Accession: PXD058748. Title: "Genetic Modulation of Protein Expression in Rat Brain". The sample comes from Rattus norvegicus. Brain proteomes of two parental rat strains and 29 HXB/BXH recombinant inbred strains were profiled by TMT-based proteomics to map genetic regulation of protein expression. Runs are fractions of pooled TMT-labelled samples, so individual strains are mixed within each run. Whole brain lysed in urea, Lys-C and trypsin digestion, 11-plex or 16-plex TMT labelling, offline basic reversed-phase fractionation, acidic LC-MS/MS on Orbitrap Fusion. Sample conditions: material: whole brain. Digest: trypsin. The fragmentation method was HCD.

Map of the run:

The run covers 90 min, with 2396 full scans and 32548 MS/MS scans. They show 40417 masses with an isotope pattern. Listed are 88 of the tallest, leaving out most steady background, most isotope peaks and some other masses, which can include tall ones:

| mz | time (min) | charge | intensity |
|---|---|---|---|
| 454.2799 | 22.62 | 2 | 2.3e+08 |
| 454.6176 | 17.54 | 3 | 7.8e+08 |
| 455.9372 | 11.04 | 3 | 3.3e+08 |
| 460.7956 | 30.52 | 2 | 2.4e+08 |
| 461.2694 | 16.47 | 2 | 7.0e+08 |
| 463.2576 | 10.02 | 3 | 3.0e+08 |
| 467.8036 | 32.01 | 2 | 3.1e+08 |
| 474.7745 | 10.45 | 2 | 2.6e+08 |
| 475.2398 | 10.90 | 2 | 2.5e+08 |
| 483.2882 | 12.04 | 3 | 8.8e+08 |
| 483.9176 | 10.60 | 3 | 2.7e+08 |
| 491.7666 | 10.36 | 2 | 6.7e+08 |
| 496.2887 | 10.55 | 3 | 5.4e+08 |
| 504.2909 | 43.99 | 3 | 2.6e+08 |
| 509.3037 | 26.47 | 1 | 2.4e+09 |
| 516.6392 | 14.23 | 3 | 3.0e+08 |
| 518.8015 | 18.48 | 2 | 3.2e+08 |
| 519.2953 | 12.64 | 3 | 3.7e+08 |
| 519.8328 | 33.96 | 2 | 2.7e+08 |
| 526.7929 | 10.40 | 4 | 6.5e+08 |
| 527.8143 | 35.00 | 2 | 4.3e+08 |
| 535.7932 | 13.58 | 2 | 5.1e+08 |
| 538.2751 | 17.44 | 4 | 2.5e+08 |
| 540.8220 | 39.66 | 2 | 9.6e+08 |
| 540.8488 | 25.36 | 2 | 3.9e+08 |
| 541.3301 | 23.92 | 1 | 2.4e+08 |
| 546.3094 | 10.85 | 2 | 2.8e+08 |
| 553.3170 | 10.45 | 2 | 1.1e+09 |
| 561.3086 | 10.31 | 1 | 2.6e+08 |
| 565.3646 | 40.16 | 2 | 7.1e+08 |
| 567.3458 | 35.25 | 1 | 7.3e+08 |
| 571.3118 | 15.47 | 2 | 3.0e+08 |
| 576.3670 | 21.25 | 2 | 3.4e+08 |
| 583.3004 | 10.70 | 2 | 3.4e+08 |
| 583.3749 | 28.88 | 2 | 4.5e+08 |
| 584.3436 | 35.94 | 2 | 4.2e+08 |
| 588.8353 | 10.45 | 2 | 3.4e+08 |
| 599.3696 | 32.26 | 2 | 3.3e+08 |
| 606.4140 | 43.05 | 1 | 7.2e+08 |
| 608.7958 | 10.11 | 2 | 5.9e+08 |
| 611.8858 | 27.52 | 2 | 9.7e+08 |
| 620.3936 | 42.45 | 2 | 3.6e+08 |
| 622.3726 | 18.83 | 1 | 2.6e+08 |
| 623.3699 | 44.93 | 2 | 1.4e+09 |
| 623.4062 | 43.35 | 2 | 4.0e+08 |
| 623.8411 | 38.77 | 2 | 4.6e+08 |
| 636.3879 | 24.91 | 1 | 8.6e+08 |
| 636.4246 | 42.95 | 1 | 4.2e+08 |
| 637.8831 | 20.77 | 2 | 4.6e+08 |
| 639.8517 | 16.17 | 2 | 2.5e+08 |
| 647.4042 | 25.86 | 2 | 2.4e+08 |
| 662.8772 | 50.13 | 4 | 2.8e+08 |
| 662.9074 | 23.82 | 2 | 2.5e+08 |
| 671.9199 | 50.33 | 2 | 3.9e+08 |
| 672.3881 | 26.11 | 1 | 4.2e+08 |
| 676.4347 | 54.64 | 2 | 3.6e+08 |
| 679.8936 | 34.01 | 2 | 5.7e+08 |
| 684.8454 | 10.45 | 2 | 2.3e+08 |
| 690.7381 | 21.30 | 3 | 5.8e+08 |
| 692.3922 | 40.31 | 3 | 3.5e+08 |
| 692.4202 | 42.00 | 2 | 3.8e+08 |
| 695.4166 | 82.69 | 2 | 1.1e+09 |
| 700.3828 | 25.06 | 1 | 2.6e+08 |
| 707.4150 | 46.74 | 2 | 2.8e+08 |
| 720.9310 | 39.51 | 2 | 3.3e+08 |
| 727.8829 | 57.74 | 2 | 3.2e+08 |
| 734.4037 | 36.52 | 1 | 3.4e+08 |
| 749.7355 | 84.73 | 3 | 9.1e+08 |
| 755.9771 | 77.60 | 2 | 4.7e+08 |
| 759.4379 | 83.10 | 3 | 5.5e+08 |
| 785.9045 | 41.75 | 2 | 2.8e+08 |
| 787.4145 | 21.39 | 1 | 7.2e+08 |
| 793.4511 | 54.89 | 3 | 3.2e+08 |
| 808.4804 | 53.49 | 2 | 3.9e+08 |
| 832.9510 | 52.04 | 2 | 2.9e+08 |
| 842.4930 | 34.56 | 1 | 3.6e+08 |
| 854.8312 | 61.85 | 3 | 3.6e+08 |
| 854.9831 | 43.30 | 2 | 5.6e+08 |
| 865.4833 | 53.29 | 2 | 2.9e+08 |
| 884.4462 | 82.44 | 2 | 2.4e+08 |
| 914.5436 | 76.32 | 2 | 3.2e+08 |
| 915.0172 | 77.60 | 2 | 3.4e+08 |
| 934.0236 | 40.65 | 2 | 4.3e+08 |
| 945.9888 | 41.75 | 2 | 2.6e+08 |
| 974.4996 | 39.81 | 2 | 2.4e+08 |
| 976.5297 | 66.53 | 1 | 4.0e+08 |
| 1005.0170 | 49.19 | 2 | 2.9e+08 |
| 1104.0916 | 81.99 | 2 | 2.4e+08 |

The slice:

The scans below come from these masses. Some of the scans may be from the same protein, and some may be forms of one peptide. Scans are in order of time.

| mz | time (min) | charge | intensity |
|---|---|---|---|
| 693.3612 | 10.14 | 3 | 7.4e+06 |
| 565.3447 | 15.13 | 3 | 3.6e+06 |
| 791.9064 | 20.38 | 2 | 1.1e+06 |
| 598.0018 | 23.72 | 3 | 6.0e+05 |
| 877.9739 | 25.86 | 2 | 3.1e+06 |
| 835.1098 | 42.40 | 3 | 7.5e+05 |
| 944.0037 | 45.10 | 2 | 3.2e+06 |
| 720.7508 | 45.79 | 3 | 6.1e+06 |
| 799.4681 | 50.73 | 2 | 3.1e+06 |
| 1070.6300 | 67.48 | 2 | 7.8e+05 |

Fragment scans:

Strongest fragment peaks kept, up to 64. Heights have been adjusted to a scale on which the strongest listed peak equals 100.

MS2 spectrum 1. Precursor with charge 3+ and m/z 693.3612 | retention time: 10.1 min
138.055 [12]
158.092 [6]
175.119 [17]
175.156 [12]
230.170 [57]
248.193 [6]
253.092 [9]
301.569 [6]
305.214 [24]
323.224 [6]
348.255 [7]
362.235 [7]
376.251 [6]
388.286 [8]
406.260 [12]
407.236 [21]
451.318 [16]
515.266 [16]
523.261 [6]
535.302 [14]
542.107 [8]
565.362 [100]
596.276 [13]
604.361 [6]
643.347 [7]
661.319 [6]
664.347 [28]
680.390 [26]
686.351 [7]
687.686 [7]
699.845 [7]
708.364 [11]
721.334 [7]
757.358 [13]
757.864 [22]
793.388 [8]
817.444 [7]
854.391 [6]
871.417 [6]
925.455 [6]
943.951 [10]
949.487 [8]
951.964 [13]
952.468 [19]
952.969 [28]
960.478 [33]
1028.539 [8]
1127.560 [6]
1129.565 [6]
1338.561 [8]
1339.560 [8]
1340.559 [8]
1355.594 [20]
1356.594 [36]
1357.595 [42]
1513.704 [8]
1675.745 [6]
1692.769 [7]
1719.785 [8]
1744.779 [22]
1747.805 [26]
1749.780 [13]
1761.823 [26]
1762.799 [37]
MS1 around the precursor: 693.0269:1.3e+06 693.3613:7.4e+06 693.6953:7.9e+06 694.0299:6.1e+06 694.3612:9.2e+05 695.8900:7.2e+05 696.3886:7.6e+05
Peaks accounted for: 451.318 [y1], 565.362 [y3], 680.390 [y4], 817.444 [y5], 1028.539 [y7], 643.347 [y9++], 515.266 [y11+++], 406.260 [b1], 535.302 [b2], 664.347 [b3], 793.388 [b4], 949.487 [b5], 699.845 [b9++], 1513.704 [b10], 757.358 [b10++], 1129.565 [b7-H2O], 687.686 [precursor-NH3+++], 305.214 [whole tag], 757.864 [b10++ 13C]
Peptide: (+304.21)-TEEERTPNHDGGK(+304.21) [99%]
From: Neural cell adhesion molecule 1 (Ncam1, P13596)

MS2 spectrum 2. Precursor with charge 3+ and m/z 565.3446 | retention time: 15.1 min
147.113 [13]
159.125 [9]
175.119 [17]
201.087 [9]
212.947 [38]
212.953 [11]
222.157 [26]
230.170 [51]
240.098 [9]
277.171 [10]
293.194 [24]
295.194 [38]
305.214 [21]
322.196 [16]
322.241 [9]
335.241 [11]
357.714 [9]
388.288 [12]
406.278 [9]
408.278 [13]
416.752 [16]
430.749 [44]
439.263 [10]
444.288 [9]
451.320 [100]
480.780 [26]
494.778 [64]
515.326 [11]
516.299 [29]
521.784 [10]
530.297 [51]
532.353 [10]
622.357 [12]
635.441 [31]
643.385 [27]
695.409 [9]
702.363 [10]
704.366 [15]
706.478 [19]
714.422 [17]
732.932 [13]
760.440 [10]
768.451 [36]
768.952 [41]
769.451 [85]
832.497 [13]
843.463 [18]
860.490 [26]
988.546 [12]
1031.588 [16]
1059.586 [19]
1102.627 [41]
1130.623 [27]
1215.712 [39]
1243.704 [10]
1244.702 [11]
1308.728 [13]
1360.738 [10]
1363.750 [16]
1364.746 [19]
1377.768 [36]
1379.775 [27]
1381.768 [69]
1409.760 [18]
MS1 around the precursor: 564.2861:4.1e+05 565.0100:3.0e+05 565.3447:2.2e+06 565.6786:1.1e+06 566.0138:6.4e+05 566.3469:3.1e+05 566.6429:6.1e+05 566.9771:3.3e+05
Peaks accounted for: 451.320 [y1], 635.441 [y3], 706.478 [y4], 532.353 [b2], 860.490 [b5], 430.749 [b5++], 988.546 [b6], 494.778 [b6++], 1059.586 [b7], 530.297 [b7++], 1130.623 [b8], 1243.704 [b9], 622.357 [b9++], 1215.712 [y9-H2O], 515.326 [b2-NH3], 643.385 [b3-NH3], 322.196 [b3-NH3++], 714.422 [b4-NH3], 357.714 [b4-NH3++], 843.463 [b5-NH3], 521.784 [b7-NH3++], 832.497 [a5], 1031.588 [a7], 1102.627 [a8], 305.214 [whole tag], 1244.702 [b9 13C]
Peptide: (+304.21)-RAQAEQAALK(+304.21) [99%]
From: Plectin (Plec, P30427)

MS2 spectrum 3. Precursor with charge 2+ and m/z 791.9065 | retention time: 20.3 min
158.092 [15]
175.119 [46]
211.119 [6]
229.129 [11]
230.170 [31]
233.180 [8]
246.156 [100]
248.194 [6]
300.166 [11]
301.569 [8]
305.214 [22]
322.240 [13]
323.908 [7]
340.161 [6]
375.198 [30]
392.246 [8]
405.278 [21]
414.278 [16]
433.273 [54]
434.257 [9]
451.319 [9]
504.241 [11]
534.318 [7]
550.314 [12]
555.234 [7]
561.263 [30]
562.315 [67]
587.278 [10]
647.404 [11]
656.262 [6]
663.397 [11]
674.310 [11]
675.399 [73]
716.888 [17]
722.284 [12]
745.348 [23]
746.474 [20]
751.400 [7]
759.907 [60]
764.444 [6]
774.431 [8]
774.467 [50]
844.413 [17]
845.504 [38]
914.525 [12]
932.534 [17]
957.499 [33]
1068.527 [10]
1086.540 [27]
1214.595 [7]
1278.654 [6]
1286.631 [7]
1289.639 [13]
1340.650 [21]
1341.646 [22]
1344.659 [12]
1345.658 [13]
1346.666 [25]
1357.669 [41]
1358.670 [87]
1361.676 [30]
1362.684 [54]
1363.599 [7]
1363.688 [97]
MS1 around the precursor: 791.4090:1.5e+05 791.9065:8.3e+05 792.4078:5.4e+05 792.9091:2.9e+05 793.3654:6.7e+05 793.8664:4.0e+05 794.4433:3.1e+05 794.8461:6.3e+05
Peaks accounted for: 175.119 [y1], 246.156 [y2], 375.198 [y3], 504.241 [y4], 433.273 [b1], 562.315 [b2], 675.399 [b3], 774.467 [b4], 845.504 [b5], 932.534 [b6], 158.092 [y1-NH3], 229.129 [y2-NH3], 587.278 [y5-CH4SO], 674.310 [y6-CH4SO], 745.348 [y7-CH4SO], 844.413 [y8-CH4SO], 957.499 [y9-CH4SO], 1086.540 [y10-CH4SO], 914.525 [b6-H2O], 405.278 [a1], 534.318 [a2], 647.404 [a3], 746.474 [a4], 759.907 [precursor-CH4SO++], 305.214 [whole tag]
Peptide: (+304.21)-QELVASM(+15.99)EEAR [99%]
From: Plectin (Plec, P30427)

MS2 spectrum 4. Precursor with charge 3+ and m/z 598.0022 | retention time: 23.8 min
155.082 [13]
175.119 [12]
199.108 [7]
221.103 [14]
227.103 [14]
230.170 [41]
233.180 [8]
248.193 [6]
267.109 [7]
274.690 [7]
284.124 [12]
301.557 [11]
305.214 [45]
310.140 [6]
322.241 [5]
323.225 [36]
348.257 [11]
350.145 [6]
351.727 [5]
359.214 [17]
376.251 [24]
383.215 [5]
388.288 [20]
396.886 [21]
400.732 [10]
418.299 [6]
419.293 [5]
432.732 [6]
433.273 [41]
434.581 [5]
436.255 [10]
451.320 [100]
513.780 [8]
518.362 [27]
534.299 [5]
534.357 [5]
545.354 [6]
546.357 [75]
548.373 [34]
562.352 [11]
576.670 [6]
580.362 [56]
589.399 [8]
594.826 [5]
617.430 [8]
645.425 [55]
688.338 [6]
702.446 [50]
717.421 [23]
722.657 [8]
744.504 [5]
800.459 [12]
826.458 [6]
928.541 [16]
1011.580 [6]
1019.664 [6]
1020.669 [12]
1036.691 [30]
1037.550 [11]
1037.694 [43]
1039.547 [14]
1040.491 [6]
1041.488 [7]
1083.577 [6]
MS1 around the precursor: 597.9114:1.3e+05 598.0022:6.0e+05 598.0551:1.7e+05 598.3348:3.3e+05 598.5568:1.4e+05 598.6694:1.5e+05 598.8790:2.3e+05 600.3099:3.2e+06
Peaks accounted for: 451.320 [y1], 580.362 [y2], 717.421 [y3], 359.214 [y3++], 432.732 [y4++], 376.251 [b1], 433.273 [b2], 546.357 [b3], 645.425 [b4], 702.446 [b5], 928.541 [b7], 562.352 [y2-H2O], 800.459 [y4-CH4SO], 400.732 [y4-CH4SO++], 1083.577 [y7-CH4SO], 1011.580 [b8-CH4SO], 348.257 [a1], 518.362 [a3], 617.430 [a4], 576.670 [precursor-CH4SO+++], 155.082 [internal GP], 199.108 [internal PE-CO], 227.103 [internal PE], 267.109 [internal HE], 284.124 [internal GPE], 305.214 [whole tag]
Peptide: (+304.21)-AGLVGPEM(+15.99)HEK(+304.21) [99%]
From: Plectin (Plec, P30427)

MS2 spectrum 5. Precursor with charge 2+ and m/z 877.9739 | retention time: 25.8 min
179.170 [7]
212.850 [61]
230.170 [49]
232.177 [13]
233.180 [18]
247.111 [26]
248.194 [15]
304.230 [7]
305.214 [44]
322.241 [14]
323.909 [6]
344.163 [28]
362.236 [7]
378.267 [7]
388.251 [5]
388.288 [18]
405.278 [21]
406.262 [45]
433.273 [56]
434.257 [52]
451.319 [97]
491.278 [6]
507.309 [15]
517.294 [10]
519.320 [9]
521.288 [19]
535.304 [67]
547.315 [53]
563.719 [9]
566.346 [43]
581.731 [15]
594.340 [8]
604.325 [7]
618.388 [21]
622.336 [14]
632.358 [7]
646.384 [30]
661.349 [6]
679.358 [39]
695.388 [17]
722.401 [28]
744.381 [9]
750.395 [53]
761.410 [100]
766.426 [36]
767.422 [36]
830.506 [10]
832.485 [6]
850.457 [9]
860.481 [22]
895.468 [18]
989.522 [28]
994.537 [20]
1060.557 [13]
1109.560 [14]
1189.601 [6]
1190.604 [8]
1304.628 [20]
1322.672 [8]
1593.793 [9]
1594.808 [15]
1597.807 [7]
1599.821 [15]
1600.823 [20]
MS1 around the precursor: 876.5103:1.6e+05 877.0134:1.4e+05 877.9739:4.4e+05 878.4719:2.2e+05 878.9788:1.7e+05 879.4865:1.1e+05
Peaks accounted for: 451.319 [y1], 566.346 [y2], 695.388 [y3], 766.426 [y4], 895.468 [y5], 994.537 [y6], 1109.560 [y7], 1322.672 [y9], 433.273 [b1], 547.315 [b2], 646.384 [b3], 761.410 [b4], 860.481 [b5], 989.522 [b6], 1060.557 [b7], 1189.601 [b8], 1304.628 [b9], 744.381 [b4-NH3], 405.278 [a1], 519.320 [a2], 618.388 [a3], 832.485 [a5], 305.214 [whole tag], 1190.604 [b8 13C]
Peptide: (+304.21)-QNVDVEAEDK(+304.21) [99%]
From: E3 ubiquitin-protein ligase MIB1 (Mib1, D3ZUV2)

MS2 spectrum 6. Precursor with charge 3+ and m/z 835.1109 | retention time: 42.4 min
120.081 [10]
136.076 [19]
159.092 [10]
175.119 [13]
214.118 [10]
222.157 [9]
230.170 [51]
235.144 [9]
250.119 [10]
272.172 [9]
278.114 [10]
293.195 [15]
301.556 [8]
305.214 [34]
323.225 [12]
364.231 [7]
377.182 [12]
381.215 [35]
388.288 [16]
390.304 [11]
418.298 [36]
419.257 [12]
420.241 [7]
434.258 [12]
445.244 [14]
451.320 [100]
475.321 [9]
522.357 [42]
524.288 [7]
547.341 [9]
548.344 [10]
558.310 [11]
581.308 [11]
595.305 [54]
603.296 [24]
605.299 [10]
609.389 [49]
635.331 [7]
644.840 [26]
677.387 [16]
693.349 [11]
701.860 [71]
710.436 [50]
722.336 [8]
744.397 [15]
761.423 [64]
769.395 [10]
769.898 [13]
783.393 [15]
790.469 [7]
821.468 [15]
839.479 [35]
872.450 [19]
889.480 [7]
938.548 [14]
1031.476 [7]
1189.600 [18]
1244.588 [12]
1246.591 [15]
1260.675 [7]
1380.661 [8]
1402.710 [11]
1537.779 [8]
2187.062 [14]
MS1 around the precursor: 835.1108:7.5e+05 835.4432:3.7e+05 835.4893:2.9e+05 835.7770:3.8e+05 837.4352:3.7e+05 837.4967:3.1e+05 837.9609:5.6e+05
Peaks accounted for: 451.320 [y1], 522.357 [y2], 609.389 [y3], 710.436 [y4], 839.479 [y5], 420.241 [y5++], 938.548 [y6], 419.257 [b1], 761.423 [b4], 381.215 [b4++], 889.480 [b5], 445.244 [b5++], 1189.600 [b7], 595.305 [b7++], 644.840 [b8++], 1402.710 [b9], 701.860 [b9++], 783.393 [b10++], 821.468 [y5-H2O], 744.397 [b4-NH3], 872.450 [b5-NH3], 693.349 [b9-NH3++], 214.118 [internal NV], 250.119 [internal NY-CO], 278.114 [internal NY], 377.182 [internal VNY], 136.076 [imm Y], 159.092 [imm W], 305.214 [whole tag]
Peptide: (+304.21)-NRADQWNVNYVETSAK(+304.21) [99%]
From: Ras-related protein Ral-A (Rala, P63322)

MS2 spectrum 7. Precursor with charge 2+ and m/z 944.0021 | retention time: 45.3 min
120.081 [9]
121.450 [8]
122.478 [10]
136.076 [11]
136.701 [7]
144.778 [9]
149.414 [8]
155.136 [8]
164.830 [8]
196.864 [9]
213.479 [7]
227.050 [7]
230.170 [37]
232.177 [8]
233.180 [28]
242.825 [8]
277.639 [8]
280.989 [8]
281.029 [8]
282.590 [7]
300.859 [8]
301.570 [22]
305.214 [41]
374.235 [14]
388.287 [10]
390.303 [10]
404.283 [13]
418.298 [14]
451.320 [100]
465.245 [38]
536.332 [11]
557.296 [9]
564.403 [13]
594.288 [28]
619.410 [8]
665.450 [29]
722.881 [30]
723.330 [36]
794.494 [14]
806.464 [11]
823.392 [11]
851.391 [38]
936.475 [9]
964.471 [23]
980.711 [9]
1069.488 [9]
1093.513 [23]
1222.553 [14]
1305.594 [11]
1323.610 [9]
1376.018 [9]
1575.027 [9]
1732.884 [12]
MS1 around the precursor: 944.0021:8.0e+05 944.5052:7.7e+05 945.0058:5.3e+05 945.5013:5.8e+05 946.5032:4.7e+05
Peaks accounted for: 451.320 [y1], 564.403 [y2], 665.450 [y3], 794.494 [y4], 465.245 [b1], 594.288 [b2], 723.330 [b3], 851.391 [b4], 964.471 [b5], 1093.513 [b6], 1222.553 [b7], 1323.610 [b8], 1305.594 [b8-H2O], 823.392 [a4], 936.475 [a5], 305.214 [whole tag]
Peptide: (+304.21)-C(+57.02)EEQLEETIK(+304.21) [99%]
From: Core histone macro-H2A (Macroh2a2, B1WC28)

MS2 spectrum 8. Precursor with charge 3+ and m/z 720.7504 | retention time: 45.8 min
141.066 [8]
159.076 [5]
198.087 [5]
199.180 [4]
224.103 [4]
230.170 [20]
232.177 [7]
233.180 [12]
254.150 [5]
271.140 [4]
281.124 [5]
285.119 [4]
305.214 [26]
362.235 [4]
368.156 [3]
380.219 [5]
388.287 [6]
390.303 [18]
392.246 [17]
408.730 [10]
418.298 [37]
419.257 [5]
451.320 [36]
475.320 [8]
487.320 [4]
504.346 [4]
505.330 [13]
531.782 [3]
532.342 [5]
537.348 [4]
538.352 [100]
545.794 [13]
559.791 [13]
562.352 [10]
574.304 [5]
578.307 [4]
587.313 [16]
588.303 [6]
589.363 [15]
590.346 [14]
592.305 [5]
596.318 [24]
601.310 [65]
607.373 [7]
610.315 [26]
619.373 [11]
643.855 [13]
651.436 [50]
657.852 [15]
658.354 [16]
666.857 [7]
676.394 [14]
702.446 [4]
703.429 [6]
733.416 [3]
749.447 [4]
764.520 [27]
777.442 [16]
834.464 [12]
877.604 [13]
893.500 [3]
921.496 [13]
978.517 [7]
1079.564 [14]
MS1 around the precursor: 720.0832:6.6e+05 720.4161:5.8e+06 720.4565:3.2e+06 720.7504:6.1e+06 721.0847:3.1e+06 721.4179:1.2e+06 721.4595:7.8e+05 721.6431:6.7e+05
Peaks accounted for: -
Peptide: unassigned

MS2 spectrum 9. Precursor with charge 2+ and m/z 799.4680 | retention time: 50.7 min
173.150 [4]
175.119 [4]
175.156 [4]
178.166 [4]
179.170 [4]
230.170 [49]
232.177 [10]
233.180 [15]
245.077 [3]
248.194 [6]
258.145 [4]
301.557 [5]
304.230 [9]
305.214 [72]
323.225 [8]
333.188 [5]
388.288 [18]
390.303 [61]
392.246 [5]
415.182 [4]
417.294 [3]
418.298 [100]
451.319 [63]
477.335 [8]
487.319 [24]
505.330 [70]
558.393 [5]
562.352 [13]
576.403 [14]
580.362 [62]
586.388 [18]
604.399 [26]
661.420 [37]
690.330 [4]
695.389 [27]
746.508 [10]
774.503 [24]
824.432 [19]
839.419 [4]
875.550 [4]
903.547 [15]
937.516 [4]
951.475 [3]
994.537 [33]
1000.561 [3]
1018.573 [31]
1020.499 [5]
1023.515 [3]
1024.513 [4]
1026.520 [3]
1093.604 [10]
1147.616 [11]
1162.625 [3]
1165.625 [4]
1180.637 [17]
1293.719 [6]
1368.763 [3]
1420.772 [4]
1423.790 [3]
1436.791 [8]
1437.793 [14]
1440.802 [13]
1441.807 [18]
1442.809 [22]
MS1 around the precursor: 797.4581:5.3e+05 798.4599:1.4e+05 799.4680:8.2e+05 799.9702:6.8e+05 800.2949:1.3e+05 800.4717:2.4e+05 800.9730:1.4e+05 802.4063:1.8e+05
Peaks accounted for: 451.319 [y1], 580.362 [y2], 695.389 [y3], 824.432 [y4], 937.516 [y5], 994.537 [y6], 1093.604 [y7], 1180.637 [y8], 418.298 [b1], 505.330 [b2], 604.399 [b3], 661.420 [b4], 774.503 [b5], 903.547 [b6], 1018.573 [b7], 1147.616 [b8], 562.352 [y2-H2O], 1162.625 [y8-H2O], 487.319 [b2-H2O], 586.388 [b3-H2O], 1000.561 [b7-H2O], 390.303 [a1], 477.335 [a2], 576.403 [a3], 746.508 [a5], 875.550 [a6], 245.077 [internal ED], 415.182 [internal GLED], 305.214 [whole tag]
Peptide: (+304.21)-LSVGLEDEK(+304.21) [99%]
From: Cystathionine gamma-lyase (Cth, P18757)

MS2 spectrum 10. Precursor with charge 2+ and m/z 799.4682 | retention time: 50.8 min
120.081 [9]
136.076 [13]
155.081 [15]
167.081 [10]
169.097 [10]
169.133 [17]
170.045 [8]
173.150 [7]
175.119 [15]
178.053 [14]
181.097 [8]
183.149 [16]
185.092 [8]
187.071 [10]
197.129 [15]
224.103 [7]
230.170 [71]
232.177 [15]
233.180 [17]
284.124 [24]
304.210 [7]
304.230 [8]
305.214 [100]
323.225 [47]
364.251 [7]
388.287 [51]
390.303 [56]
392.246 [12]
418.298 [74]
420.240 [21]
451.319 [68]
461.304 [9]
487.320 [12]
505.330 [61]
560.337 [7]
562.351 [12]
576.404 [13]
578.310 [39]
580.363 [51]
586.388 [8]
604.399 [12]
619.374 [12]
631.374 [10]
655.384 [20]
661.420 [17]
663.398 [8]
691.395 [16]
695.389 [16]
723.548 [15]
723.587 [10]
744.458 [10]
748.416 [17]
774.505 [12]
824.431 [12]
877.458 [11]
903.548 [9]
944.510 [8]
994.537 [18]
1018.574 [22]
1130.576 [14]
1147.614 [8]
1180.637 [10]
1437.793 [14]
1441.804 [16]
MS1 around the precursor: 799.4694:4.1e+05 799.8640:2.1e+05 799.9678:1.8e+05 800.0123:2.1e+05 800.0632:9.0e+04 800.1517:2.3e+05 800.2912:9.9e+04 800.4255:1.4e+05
Same precursor as scan 9 and at about the same time. Recurring here: scan 9's b7, b8, y1, y2, y3, y4, y6 and y8.
Peaks accounted for: 451.319 [y1], 580.363 [y2], 695.389 [y3], 824.431 [y4], 994.537 [y6], 1180.637 [y8], 418.298 [b1], 505.330 [b2], 604.399 [b3], 661.420 [b4], 774.505 [b5], 903.548 [b6], 1018.574 [b7], 1147.614 [b8], 562.351 [y2-H2O], 487.320 [b2-H2O], 586.388 [b3-H2O], 390.303 [a1], 576.404 [a3], 305.214 [whole tag]
Peptide: (+304.21)-LSVGLEDEK(+304.21) [99%]
From: Cystathionine gamma-lyase (Cth, P18757)

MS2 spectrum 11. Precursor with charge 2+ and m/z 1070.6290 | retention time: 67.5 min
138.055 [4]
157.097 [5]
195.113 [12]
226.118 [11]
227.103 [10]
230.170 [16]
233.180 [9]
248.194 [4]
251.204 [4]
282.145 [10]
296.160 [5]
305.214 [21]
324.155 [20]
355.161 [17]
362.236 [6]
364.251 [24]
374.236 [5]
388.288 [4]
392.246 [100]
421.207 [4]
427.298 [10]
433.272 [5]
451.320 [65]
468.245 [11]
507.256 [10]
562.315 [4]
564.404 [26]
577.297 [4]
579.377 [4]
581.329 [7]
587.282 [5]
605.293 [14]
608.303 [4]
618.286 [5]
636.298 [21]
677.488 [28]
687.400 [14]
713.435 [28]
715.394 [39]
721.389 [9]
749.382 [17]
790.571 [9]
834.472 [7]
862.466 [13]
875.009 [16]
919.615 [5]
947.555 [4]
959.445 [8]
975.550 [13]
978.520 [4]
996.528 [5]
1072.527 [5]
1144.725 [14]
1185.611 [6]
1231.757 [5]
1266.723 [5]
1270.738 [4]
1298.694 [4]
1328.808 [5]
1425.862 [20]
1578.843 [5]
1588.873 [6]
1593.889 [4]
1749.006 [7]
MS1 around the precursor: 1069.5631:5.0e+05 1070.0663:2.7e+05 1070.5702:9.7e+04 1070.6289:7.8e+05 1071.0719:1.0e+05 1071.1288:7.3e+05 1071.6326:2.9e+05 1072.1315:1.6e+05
Peaks accounted for: 451.320 [y1], 564.404 [y2], 677.488 [y3], 790.571 [y4], 919.615 [y5], 1144.725 [y7], 1231.757 [y8], 1328.808 [y9], 1425.862 [y10], 713.435 [y10++], 1749.006 [y13], 875.009 [y13++], 392.246 [b1], 715.394 [b4], 996.528 [b7], 978.520 [b7-H2O], 364.251 [a1], 687.400 [a4], 195.113 [internal PP], 226.118 [internal PQ], 227.103 [internal PE], 282.145 [internal PPS], 324.155 [internal PPE], 355.161 [internal PQE], 421.207 [internal PPEP], 468.245 [internal PQEI], 507.256 [internal PPSPQ], 581.329 [internal PQEIL], 605.293 [internal PPEPPS], 636.298 [internal PPSPQE], 305.214 [whole tag]
Peptide: (+304.21)-SPPEPPSPQEILIK(+304.21) [99%]
From: Family with sequence similarity 171, member A2 (Fam171a2, D3ZT47)

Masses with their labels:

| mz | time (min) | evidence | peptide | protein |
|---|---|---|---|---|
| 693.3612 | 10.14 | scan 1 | (+304.21)-TEEERTPNHDGGK(+304.21) | Ncam1 |
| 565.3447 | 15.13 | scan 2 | (+304.21)-RAQAEQAALK(+304.21) | Plec |
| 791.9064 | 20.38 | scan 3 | (+304.21)-QELVASM(+15.99)EEAR | Plec |
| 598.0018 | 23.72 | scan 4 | (+304.21)-AGLVGPEM(+15.99)HEK(+304.21) | Plec |
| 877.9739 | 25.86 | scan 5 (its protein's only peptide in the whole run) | (+304.21)-QNVDVEAEDK(+304.21) | Mib1 (rests on one peptide) |
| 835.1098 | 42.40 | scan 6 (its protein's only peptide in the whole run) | (+304.21)-NRADQWNVNYVETSAK(+304.21) | Rala (rests on one peptide) |
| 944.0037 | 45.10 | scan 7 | (+304.21)-C(+57.02)EEQLEETIK(+304.21) | Macroh2a2 |
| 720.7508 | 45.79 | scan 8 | unknown | - |
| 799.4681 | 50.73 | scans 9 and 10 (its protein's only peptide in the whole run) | (+304.21)-LSVGLEDEK(+304.21) | Cth (rests on one peptide) |
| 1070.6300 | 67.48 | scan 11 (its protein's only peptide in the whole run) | (+304.21)-SPPEPPSPQEILIK(+304.21) | Fam171a2 (rests on one peptide) |

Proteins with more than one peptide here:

- Scans 2, 3 and 4: 3 peptides of Plectin (Plec, P30427). These scans cover residues 2289-2298, 2686-2696 and 3224-3234 of its 4687 residues.